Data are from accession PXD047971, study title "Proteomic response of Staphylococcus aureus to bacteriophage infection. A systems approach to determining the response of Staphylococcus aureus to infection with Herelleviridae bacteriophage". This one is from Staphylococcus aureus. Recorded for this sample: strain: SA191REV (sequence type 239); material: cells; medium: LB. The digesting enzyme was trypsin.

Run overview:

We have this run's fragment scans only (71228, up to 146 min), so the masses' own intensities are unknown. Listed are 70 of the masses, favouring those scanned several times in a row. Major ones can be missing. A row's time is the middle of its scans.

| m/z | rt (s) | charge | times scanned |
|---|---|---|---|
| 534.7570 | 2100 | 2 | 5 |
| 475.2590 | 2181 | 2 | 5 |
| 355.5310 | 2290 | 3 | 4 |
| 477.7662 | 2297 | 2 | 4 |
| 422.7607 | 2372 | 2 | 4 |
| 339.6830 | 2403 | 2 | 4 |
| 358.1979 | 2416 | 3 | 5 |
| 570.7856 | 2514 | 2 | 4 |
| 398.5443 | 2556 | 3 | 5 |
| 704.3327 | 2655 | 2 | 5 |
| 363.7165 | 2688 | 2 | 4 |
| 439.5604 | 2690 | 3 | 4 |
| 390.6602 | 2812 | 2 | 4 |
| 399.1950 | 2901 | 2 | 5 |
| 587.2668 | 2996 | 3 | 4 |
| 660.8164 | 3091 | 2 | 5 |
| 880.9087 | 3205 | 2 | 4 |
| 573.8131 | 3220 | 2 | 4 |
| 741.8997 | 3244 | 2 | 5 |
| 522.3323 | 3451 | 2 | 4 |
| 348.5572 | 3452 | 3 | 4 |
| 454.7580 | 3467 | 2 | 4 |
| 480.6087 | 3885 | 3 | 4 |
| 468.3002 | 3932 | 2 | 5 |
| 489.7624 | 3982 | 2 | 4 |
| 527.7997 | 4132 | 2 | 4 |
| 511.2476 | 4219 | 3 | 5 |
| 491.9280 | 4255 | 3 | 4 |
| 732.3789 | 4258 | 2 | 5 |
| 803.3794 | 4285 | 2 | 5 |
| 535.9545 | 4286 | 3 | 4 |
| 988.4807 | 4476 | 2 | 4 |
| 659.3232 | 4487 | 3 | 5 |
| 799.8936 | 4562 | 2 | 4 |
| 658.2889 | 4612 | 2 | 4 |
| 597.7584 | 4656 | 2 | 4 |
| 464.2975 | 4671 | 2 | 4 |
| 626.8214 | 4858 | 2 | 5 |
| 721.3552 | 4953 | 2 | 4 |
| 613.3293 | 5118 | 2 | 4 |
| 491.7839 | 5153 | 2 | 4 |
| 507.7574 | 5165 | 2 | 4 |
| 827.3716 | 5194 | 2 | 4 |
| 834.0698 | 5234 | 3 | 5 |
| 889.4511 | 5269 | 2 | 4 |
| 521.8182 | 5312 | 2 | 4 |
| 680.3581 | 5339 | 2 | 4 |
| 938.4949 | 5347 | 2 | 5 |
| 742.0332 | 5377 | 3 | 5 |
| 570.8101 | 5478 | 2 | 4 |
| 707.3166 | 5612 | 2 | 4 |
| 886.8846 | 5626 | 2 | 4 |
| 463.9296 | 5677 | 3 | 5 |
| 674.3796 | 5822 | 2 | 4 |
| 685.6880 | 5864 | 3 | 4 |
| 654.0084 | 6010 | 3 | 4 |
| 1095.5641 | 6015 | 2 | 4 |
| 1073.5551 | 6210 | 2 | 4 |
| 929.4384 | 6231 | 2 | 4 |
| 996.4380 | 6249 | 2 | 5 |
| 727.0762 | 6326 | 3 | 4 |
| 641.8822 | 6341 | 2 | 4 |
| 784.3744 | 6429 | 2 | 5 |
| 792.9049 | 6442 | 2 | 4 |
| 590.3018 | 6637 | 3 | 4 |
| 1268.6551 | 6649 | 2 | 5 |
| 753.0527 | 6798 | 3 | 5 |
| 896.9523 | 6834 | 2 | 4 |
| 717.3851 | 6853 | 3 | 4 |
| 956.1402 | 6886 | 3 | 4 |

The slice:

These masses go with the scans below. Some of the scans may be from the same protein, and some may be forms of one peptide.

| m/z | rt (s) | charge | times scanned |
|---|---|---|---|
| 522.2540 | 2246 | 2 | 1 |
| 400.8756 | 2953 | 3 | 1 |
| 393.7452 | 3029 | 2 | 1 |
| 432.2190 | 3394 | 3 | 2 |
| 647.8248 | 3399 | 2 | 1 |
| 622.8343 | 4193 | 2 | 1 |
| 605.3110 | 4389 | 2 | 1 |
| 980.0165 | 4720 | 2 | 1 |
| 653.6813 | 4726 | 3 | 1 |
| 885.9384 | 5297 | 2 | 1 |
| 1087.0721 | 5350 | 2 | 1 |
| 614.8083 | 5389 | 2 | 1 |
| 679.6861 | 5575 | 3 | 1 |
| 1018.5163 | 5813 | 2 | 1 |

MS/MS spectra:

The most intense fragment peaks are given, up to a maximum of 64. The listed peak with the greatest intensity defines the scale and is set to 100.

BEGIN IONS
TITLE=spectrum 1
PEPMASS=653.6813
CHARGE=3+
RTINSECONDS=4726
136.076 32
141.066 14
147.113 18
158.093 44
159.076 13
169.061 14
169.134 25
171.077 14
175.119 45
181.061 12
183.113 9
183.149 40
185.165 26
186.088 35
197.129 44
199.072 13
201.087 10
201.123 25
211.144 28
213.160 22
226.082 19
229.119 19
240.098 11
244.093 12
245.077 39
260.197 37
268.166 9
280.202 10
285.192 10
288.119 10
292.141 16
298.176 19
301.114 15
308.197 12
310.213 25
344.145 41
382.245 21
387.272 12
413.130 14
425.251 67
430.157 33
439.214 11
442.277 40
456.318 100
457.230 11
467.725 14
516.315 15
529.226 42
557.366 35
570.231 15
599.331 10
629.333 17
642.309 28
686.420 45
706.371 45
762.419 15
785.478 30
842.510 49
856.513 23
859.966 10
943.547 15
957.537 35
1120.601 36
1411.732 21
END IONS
What each peak is: {"y1+ +K": 147.11, "y2+ +I": 260.20, "y4+ +PV": 456.32, "y5+ +T": 557.37, "y7+ +EV": 785.48, "y8+ +A": 856.51, "y9+ +S": 943.55, "b2+ +NA": 186.09, "b3+ +D": 301.11, "b4+ +E": 430.16, "b5+ +V": 529.23, "b6+ +I": 642.31, "b2-NH3+": 169.06, "b4-NH3+": 413.13, "a2+": 158.09, "internal-SAE": 288.12, "internal-VTP": 298.18, "internal-PVI": 310.21, "internal-DEV": 344.15, "internal-DEVI": 457.23}
Call: NADEVIVSSTSAEVTPVIK (prob. 99%)
Looks chimeric with: ENPPIPGHYDGVGIEIVR (3+, m/z 654.67): y1+ 175.12, b2+ 244.09, y3+ 387.27, y4+ 516.32, y6+ 686.42, y8+ 842.51, y9+ 957.54, y10+ 1120.60, y13+ 1411.73

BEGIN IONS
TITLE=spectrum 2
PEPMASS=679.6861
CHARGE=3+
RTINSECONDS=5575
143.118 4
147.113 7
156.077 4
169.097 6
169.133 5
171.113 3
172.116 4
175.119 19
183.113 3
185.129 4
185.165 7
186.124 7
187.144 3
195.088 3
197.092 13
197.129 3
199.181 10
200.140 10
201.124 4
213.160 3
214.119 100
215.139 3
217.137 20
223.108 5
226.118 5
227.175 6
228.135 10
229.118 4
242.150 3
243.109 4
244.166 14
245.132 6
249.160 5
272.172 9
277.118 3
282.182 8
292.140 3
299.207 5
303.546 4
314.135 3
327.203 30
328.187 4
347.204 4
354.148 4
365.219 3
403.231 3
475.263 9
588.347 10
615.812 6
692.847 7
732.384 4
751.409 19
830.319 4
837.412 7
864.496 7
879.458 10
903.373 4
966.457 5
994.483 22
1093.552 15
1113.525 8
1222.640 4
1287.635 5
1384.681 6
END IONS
What each peak is: {"y1+ +R": 175.12, "y3+ +AT": 347.20, "y4+ +Q": 475.26, "y5+ +I": 588.35, "y6+ +Y": 751.41, "y7+ +I": 864.50, "y11+": 1222.64, "b2+ +LV": 213.16, "b3+ +D": 328.19, "a2+": 185.17}
Call: LVDMNQIETGAIYIQATR selected as M+1 (prob. 80%) / LVDMN[Deamidated]QIETGAIYIQATR (prob. 15%)
Deamidation and a 13C precursor both add about 1 Da.

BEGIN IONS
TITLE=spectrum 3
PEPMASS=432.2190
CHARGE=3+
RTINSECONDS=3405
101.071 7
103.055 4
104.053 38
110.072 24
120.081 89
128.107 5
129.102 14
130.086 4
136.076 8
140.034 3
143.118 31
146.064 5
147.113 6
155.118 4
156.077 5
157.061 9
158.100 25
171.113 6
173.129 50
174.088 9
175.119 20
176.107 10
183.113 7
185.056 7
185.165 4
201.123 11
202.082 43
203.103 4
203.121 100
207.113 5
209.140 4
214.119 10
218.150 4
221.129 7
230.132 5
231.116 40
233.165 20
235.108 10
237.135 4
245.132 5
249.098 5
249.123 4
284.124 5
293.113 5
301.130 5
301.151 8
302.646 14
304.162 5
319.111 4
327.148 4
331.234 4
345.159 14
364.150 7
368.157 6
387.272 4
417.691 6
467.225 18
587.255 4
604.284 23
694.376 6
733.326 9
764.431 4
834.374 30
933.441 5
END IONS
What each peak is: {"y1+ +R": 175.12, "y2+ +E": 304.16, "y3+ +Y": 467.23, "y4+ +H": 604.28, "y4++": 302.65, "y5+ +E": 733.33, "y6+ +T": 834.37, "y6++": 417.69, "y7+ +V": 933.44, "y4-NH3+": 587.26, "a2+": 233.17, "internal-TEH": 368.16, "imm(H)": 110.07, "imm(F)": 120.08, "imm(Y)": 136.08}
Call: LFTVTEHYER (prob. 99%)

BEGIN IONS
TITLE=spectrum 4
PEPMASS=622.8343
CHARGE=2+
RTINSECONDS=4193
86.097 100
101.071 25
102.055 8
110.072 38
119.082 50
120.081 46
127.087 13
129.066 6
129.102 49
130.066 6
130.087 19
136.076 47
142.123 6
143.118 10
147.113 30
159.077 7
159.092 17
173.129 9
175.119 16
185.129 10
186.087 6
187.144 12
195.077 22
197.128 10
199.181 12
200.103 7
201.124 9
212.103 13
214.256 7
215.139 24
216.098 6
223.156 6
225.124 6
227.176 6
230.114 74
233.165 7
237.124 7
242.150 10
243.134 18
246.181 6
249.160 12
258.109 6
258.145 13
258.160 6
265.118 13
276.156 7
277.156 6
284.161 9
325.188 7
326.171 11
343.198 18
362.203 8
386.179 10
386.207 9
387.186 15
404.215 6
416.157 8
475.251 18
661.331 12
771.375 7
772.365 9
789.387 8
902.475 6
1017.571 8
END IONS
What each peak is: {"y1+ +K": 147.11, "y2+ +E": 276.16, "y3+ +Q": 404.22, "y4+ +A": 475.25, "y5+ +W": 661.33, "y6+ +Q": 789.39, "y7+ +I": 902.48, "b2+ +TQ": 230.11, "b3+ +L": 343.20, "y1-H2O+": 129.10, "y1-NH3+": 130.09, "y2-H2O+": 258.15, "y3-H2O+": 386.21, "y3-NH3+": 387.19, "y6-H2O+": 771.38, "y6-NH3+": 772.37, "b2-H2O+": 212.10, "b3-H2O+": 325.19, "b3-NH3+": 326.17, "imm(L/I)": 86.10, "imm(Q)": 101.07, "imm(E)": 102.06, "imm(W)": 159.09}
Call: TQLIQWAQEK (prob. 99%)

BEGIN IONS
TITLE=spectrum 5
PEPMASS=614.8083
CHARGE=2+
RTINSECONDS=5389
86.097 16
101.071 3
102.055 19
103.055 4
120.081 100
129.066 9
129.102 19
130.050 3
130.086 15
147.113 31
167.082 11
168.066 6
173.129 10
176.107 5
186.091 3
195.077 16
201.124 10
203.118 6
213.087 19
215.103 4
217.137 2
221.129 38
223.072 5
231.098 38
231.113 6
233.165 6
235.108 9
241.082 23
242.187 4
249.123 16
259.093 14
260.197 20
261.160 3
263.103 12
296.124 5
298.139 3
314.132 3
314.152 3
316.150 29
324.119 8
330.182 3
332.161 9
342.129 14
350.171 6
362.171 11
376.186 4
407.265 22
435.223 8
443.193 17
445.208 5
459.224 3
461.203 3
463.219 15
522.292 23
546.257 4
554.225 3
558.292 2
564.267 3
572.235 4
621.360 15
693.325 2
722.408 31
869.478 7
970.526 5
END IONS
What each peak is: {"y1+ +K": 147.11, "y2+ +L": 260.20, "y3+ +F": 407.27, "y4+ +D": 522.29, "y5+ +V": 621.36, "y6+ +T": 722.41, "y7+ +F": 869.48, "y8+ +T": 970.53, "b2+ +EE": 259.09, "y1-H2O+": 129.10, "y1-NH3+": 130.09, "y2-H2O+": 242.19, "b2-H2O+": 241.08, "b3-H2O+": 342.13, "a1+": 102.06, "a2+": 231.10, "internal-TV-CO": 173.13, "internal-TV": 201.12, "internal-VD": 215.10, "internal-TF-CO": 221.13, "internal-TF-H2O": 231.11, "internal-FL-CO": 233.17, "internal-DF-CO": 235.11, "internal-TF": 249.12, "internal-FL": 261.16, "internal-DF": 263.10, "internal-TVD-H2O": 298.14, "internal-TVD": 316.15, "internal-TFT-H2O": 332.16, "internal-TFT": 350.17, "internal-VDF": 362.17, "internal-DFL": 376.19, "internal-FTVD": 463.22, "imm(L/I)": 86.10, "imm(F)": 120.08}
Call: EETFTVDFLK (prob. 99%)

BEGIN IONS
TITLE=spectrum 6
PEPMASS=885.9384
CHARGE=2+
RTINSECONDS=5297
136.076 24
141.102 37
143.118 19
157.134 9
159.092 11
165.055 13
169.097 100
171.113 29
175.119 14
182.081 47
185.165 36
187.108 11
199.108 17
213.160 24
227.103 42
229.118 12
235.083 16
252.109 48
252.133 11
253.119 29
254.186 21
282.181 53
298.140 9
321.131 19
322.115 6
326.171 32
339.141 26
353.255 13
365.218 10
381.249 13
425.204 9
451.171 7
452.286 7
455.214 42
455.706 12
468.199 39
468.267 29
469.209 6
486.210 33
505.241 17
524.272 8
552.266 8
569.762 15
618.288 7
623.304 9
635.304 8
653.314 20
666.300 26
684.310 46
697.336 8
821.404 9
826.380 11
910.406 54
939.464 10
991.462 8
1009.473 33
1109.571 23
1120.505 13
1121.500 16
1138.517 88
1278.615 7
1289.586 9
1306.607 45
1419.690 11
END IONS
What each peak is: {"y1+ +Y": 182.08, "y2+ +A": 253.12, "b2+ +NH": 252.11, "b3+ +S": 339.14, "b4+ +F": 486.21, "b6+ +PT": 684.31, "b8+ +PE": 910.41, "b8++": 455.71, "b9+ +V": 1009.47, "b9++": 505.24, "b10+ +E": 1138.52, "b10++": 569.76, "b11++ +P": 618.29, "b12+ +A": 1306.61, "b13+ +I": 1419.69, "b2-NH3+": 235.08, "b3-H2O+": 321.13, "b3-NH3+": 322.12, "b4-H2O+": 468.20, "b6-H2O+": 666.30, "b9-H2O+": 991.46, "b10-H2O+": 1120.51, "b10-NH3+": 1121.50, "b12-NH3+": 1289.59, "a12+": 1278.62, "internal-PA-CO": 141.10, "internal-VA-CO": 143.12, "internal-PA": 169.10, "internal-VA": 171.11, "internal-IV-CO": 185.17, "internal-PT": 199.11, "internal-IV": 213.16, "internal-PE": 227.10, "internal-EV": 229.12, "internal-PAI": 282.18, "internal-EPA": 298.14, "internal-PEV": 326.17, "internal-PAIV": 381.25, "internal-PTPE": 425.20, "internal-PAIVA": 452.29, "internal-PEVE": 455.21, "internal-PTPEV": 524.27, "internal-PEVEP": 552.27, "internal-PEVEPA": 623.30, "internal-PTPEVE": 653.31, "imm(Y)": 136.08}
Call: NHSFPTPEVEPAIVAY (prob. 99%)

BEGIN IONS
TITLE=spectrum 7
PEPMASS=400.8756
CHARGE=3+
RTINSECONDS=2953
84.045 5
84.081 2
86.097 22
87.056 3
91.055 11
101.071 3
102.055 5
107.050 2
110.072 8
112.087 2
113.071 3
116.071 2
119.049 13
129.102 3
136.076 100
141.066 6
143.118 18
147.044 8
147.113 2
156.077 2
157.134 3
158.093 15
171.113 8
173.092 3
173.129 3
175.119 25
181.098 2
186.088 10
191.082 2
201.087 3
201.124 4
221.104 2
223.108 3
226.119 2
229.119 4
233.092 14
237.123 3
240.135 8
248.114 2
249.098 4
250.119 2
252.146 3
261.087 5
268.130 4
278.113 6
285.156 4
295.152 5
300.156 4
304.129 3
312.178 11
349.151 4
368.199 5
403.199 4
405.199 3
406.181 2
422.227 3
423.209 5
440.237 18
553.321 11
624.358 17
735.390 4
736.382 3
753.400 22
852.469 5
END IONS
What each peak is: {"y1+ +R": 175.12, "y2+ +H": 312.18, "y3+ +Q": 440.24, "y4+ +I": 553.32, "y5+ +A": 624.36, "y6+ +E": 753.40, "y7+ +V": 852.47, "b2+ +YN": 278.11, "b3+ +A": 349.15, "y1-NH3+": 158.09, "y2-NH3+": 295.15, "y3-H2O+": 422.23, "y3-NH3+": 423.21, "y6-H2O+": 735.39, "y6-H2O++": 368.20, "b2-NH3+": 261.09, "a2+": 250.12, "internal-AV-CO": 143.12, "internal-AV": 171.11, "internal-EA-CO": 173.09, "internal-NA": 186.09, "internal-EA": 201.09, "internal-VE-CO": 201.12, "internal-VE": 229.12, "internal-NAV": 285.16, "internal-AVE": 300.16, "imm(E-H2O)": 84.05, "imm(L/I)": 86.10, "imm(N)": 87.06, "imm(Q)": 101.07, "imm(E)": 102.06, "imm(H)": 110.07, "imm(R-NH3)": 112.09, "imm(Y)": 136.08}
Call: YNAVEAIQHR (prob. 99%)

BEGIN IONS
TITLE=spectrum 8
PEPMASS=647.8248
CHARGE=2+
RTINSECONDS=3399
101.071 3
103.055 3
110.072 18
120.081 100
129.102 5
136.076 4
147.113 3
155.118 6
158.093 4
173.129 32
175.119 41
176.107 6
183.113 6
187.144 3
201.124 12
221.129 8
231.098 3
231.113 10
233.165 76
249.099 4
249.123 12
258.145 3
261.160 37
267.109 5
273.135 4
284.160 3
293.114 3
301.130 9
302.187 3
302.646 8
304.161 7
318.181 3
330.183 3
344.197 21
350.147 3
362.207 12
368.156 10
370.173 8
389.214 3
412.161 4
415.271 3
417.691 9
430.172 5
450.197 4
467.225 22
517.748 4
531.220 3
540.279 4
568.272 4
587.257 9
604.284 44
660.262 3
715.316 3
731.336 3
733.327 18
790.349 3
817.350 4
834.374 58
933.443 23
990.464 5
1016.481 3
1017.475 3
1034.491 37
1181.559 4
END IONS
Same neutral mass as scan 3, at another charge and at about the same time. Recurring here: that scan's y1+, y2+, y3+, y4+, y5+, y6+, y6++ and y7+.
What each peak is: {"y1+ +R": 175.12, "y2+ +E": 304.16, "y3+ +Y": 467.23, "y4+ +H": 604.28, "y5+ +E": 733.33, "y6+ +T": 834.37, "y6++": 417.69, "y7+ +V": 933.44, "y8+ +T": 1034.49, "y8++": 517.75, "y9+ +F": 1181.56, "b2+ +LF": 261.16, "b3+ +T": 362.21, "y1-NH3+": 158.09, "y3-NH3+": 450.20, "y4-NH3+": 587.26, "y5-H2O+": 715.32, "y6-NH3+": 817.35, "y8-H2O+": 1016.48, "b3-H2O+": 344.20, "a2+": 233.17, "internal-TV-CO": 173.13, "internal-TV-H2O": 183.11, "internal-TV": 201.12, "internal-FT-CO": 221.13, "internal-TE": 231.10, "internal-FT-H2O": 231.11, "internal-EH-H2O": 249.10, "internal-FT": 249.12, "internal-EH": 267.11, "internal-HY-CO": 273.14, "internal-YE": 293.11, "internal-HY": 301.13, "internal-TEH-H2O": 350.15, "internal-TEH": 368.16, "internal-EHY-H2O": 412.16, "internal-EHY": 430.17, "internal-TEHY": 531.22, "imm(H)": 110.07, "imm(F)": 120.08, "imm(Y)": 136.08}
Call: LFTVTEHYER (prob. 99%)

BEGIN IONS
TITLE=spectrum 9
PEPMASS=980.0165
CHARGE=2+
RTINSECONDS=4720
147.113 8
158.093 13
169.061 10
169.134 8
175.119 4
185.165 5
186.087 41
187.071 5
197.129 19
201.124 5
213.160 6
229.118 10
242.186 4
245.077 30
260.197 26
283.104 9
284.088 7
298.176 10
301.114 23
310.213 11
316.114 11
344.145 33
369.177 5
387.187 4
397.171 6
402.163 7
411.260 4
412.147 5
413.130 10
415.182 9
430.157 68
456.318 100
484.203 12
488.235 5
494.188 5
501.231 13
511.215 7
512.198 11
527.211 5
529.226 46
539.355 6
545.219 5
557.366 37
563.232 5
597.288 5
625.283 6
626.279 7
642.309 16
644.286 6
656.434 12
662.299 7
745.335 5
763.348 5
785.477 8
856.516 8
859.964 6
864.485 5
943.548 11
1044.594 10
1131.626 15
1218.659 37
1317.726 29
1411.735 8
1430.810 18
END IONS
Same neutral mass as scan 1, in a different charge state and at about the same time. Recurring here: scan 1's b6+, y1+, y2+, y4+, y5+, y7+, y8+ and y9+.
What each peak is: {"y1+ +K": 147.11, "y2+ +I": 260.20, "y4+ +PV": 456.32, "y5+ +T": 557.37, "y6+ +V": 656.43, "y7+ +E": 785.48, "y8+ +A": 856.52, "y9+ +S": 943.55, "y10+ +T": 1044.59, "y11+ +S": 1131.63, "y12+ +S": 1218.66, "y13+ +V": 1317.73, "y14+ +I": 1430.81, "b2+ +NA": 186.09, "b3+ +D": 301.11, "b4+ +E": 430.16, "b5+ +V": 529.23, "b6+ +I": 642.31, "y2-H2O+": 242.19, "y5-H2O+": 539.36, "b2-NH3+": 169.06, "b3-H2O+": 283.10, "b3-NH3+": 284.09, "b4-H2O+": 412.15, "b4-NH3+": 413.13, "b5-H2O+": 511.22, "b5-NH3+": 512.20, "b6-NH3+": 625.28, "a2+": 158.09, "a4+": 402.16, "a5+": 501.23, "internal-PV-CO": 169.13, "internal-VI-CO": 185.17, "internal-AD": 187.07, "internal-PV": 197.13, "internal-VT": 201.12, "internal-VI": 213.16, "internal-EV": 229.12, "internal-DE": 245.08, "internal-VTP": 298.18, "internal-PVI": 310.21, "internal-ADE": 316.11, "internal-DEV": 344.15, "internal-SAEV": 387.19, "internal-TPVI": 411.26, "internal-ADEV": 415.18}
Call: NADEVIVSSTSAEVTPVIK (prob. 99%)

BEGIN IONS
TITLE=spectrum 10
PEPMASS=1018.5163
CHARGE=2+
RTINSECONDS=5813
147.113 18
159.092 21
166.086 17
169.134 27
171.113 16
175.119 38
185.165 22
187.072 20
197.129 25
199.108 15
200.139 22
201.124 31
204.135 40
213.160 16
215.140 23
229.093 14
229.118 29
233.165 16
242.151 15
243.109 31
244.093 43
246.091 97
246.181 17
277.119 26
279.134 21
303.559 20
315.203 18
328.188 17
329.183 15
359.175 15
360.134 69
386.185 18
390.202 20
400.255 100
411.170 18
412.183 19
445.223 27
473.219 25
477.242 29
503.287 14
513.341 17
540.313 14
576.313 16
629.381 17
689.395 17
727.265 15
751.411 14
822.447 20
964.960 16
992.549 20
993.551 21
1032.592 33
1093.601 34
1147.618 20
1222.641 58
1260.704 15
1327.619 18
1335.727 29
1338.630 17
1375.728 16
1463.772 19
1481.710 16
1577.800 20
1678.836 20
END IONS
What each peak is: {"y1+ +R": 175.12, "y6+": 751.41, "y9+ +GAI": 992.55, "y10+ +T": 1093.60, "y11+ +E": 1222.64, "y12+ +I": 1335.73, "b2+ +LV": 213.16, "b3+ +D": 328.19, "a2+": 185.17, "y9+ iso1": 993.55}
Call: LVDMNQIETGAIYIQATR (prob. 90%)

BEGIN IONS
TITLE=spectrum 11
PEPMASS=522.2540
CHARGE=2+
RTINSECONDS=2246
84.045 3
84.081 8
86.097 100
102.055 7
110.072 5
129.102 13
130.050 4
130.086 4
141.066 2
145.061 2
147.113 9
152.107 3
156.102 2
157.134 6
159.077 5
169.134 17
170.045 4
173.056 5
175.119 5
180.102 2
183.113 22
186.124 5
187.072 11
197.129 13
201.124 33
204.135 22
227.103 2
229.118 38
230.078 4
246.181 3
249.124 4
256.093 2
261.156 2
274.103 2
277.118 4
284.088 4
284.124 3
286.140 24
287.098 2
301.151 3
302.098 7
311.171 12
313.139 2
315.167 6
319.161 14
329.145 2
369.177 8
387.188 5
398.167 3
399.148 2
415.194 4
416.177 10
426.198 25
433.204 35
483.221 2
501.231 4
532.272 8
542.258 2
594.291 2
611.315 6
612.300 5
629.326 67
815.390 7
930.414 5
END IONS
What each peak is: {"y1+ +K": 147.11, "y2+ +G": 204.14, "y3+ +D": 319.16, "y4+ +N": 433.20, "y5+ +V": 532.27, "y6+ +P": 629.33, "y6++": 315.17, "y8+ +GE": 815.39, "y9+ +D": 930.41, "b2+ +LD": 229.12, "b3+ +G": 286.14, "y1-H2O+": 129.10, "y1-NH3+": 130.09, "y2-H2O+": 186.12, "y3-H2O+": 301.15, "y4-H2O+": 415.19, "y4-NH3+": 416.18, "y6-NH3+": 612.30, "a2+": 201.12, "internal-DG-CO": 145.06, "internal-GE-CO": 159.08, "internal-PV-CO": 169.13, "internal-DG": 173.06, "internal-GE": 187.07, "internal-PV": 197.13, "internal-EP": 227.10, "internal-ND": 230.08, "internal-DGE-H2O": 284.09, "internal-GEP": 284.12, "internal-NDG": 287.10, "internal-DGE": 302.10, "internal-PVN": 311.17, "internal-VND": 329.15, "internal-DGEP": 399.15, "internal-PVND": 426.20, "internal-PVNDG": 483.22, "imm(E-H2O)": 84.05, "imm(K-NH3)": 84.08, "imm(L/I)": 86.10, "imm(E)": 102.06}
Call: LDGEPVNDGK (prob. 99%)

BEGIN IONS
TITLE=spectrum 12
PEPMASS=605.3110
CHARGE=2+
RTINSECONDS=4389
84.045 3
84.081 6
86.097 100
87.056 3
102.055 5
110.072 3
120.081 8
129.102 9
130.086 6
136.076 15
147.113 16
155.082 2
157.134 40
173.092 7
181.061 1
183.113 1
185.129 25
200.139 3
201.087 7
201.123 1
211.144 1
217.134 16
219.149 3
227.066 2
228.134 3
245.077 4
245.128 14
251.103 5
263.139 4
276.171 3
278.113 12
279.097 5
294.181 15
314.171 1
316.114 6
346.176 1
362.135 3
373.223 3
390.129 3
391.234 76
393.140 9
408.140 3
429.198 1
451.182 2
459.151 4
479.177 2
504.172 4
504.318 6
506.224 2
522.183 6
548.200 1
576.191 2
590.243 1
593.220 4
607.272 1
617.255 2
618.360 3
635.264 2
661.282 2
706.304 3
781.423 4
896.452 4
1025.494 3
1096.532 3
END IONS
What each peak is: {"y1+ +K": 147.11, "y2+ +F": 294.18, "y3+ +P": 391.23, "y4+ +I": 504.32, "y5+ +N": 618.36, "y6+ +Y": 781.42, "y7+ +D": 896.45, "y8+ +E": 1025.49, "y9+ +A": 1096.53, "b2+ +IA": 185.13, "b3+ +E": 314.17, "b4+ +D": 429.20, "b6+ +YN": 706.30, "y1-H2O+": 129.10, "y1-NH3+": 130.09, "y2-H2O+": 276.17, "y3-H2O+": 373.22, "a2+": 157.13, "internal-AE-CO": 173.09, "internal-NI-CO": 200.14, "internal-AE": 201.09, "internal-IP": 211.14, "internal-PF-CO": 217.13, "internal-ED-H2O": 227.07, "internal-NI": 228.13, "internal-ED": 245.08, "internal-PF": 245.13, "internal-DY-CO": 251.10, "internal-YN": 278.11, "internal-DY": 279.10, "internal-AED": 316.11, "internal-EDY-H2O": 390.13, "internal-DYN": 393.14, "internal-EDY": 408.14, "internal-AEDY": 479.18, "internal-DYNI": 506.22, "internal-EDYN": 522.18, "imm(E-H2O)": 84.05, "imm(K-NH3)": 84.08, "imm(L/I)": 86.10, "imm(N)": 87.06, "imm(E)": 102.06, "imm(F)": 120.08, "imm(Y)": 136.08}
Call: IAEDYNIPFK (prob. 99%)

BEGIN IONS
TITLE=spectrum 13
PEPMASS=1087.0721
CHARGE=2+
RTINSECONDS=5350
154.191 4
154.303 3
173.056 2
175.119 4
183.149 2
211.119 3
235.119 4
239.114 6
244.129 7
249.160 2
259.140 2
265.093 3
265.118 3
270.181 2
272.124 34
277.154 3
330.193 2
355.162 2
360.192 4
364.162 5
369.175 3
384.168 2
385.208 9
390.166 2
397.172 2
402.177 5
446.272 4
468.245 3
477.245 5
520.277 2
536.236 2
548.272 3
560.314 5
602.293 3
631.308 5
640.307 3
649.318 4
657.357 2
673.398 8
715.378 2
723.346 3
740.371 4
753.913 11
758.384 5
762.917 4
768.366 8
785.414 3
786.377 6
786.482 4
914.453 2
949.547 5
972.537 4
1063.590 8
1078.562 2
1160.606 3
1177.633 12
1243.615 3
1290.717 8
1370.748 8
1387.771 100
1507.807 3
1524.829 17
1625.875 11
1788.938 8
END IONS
What each peak is: {"y1+ +R": 175.12, "y4+ +GIT": 446.27, "y5+ +N": 560.31, "y6+ +L": 673.40, "y7+ +I": 786.48, "y8+ +Y": 949.55, "y9+ +N": 1063.59, "y10+ +N": 1177.63, "y11+ +I": 1290.72, "y12+ +P": 1387.77, "y13+ +H": 1524.83, "y13++": 762.92, "y14+ +T": 1625.88, "y15+ +Y": 1788.94, "b2+ +DG": 173.06, "b3+ +V": 272.12, "b4+ +I": 385.21, "b5+ +Y": 548.27, "b6+ +T": 649.32, "b7+ +H": 786.38, "y2-NH3+": 259.14, "y10-NH3+": 1160.61, "y12-NH3+": 1370.75, "y13-NH3+": 1507.81, "y13-H2O++": 753.91, "b6-H2O+": 631.31, "b7-H2O+": 768.37, "a3+": 244.13, "a5+": 520.28, "a7+": 758.38, "precursor-NH3++": 1078.56, "internal-TH-CO": 211.12, "internal-HP": 235.12, "internal-TH": 239.11, "internal-IY-CO": 249.16, "internal-YT": 265.12, "internal-GVI": 270.18, "internal-IY": 277.15, "internal-YTH-H2O": 384.17, "internal-YTH": 402.18, "internal-PINNY": 602.29, "internal-PINNYI": 715.38}
Call: DGVIYTHPINNYILNGITR (prob. 99%)

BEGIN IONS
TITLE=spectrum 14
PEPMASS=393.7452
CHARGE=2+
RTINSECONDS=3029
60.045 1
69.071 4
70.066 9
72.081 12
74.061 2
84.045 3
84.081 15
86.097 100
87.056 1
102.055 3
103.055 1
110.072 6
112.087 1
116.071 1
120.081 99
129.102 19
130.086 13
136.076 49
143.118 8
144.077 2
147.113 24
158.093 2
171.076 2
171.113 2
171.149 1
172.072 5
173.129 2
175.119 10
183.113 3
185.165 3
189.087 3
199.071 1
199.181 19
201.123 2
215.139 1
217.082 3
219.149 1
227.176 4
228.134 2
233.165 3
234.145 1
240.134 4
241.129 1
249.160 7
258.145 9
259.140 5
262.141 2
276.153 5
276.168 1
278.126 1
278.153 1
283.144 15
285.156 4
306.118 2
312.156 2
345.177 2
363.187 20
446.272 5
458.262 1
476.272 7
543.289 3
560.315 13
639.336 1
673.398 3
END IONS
Against scan 13, the neutral mass is about 1386.65 Da lighter. Recurring here: scan 13's y1+, y4+, y5+ and y6+.
What each peak is: {"y1+ +R": 175.12, "y2+ +T": 276.17, "y4+ +GI": 446.27, "y5+ +N": 560.32, "y6+ +L": 673.40, "b2+ +IL": 227.18, "y1-NH3+": 158.09, "y2-NH3+": 259.14, "y5-NH3+": 543.29, "a2+": 199.18, "internal-LNG": 285.16, "imm(T)": 74.06, "imm(L/I)": 86.10, "imm(N)": 87.06, "imm(R-NH3)": 112.09}
Call: ILNGITR (prob. 75%) / none of these (prob. 25%)

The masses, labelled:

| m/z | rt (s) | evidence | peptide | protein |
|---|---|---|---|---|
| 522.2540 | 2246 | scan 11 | LDGEPVNDGK | a variant or close relative of dat |
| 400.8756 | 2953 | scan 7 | YNAVEAIQHR | dat |
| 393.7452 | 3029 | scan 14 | ILNGITR (uncertain) | dat, if the peptide is right |
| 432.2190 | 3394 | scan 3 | LFTVTEHYER | dat |
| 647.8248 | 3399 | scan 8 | LFTVTEHYER | dat |
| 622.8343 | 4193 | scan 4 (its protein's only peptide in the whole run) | TQLIQWAQEK | gabR (rests on one peptide) |
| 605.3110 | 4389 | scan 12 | IAEDYNIPFK | dat |
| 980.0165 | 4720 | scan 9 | NADEVIVSSTSAEVTPVIK | dat |
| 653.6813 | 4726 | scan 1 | NADEVIVSSTSAEVTPVIK | dat |
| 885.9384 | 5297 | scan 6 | NHSFPTPEVEPAIVAY | dat |
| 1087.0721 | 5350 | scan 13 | DGVIYTHPINNYILNGITR | dat |
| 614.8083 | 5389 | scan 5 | EETFTVDFLK | dat |
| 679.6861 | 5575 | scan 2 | LVDMNQIETGAIYIQATR selected as M+1 (uncertain) | dat |
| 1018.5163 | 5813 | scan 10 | LVDMNQIETGAIYIQATR | dat |

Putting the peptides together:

- Scans 1, 2, 3, 5, 6, 7, 8, 9, 10, 11, 12 and 13: 9 peptides of D-alanine aminotransferase (dat, P63511) or of its close relatives. Scan 14 may belong here too.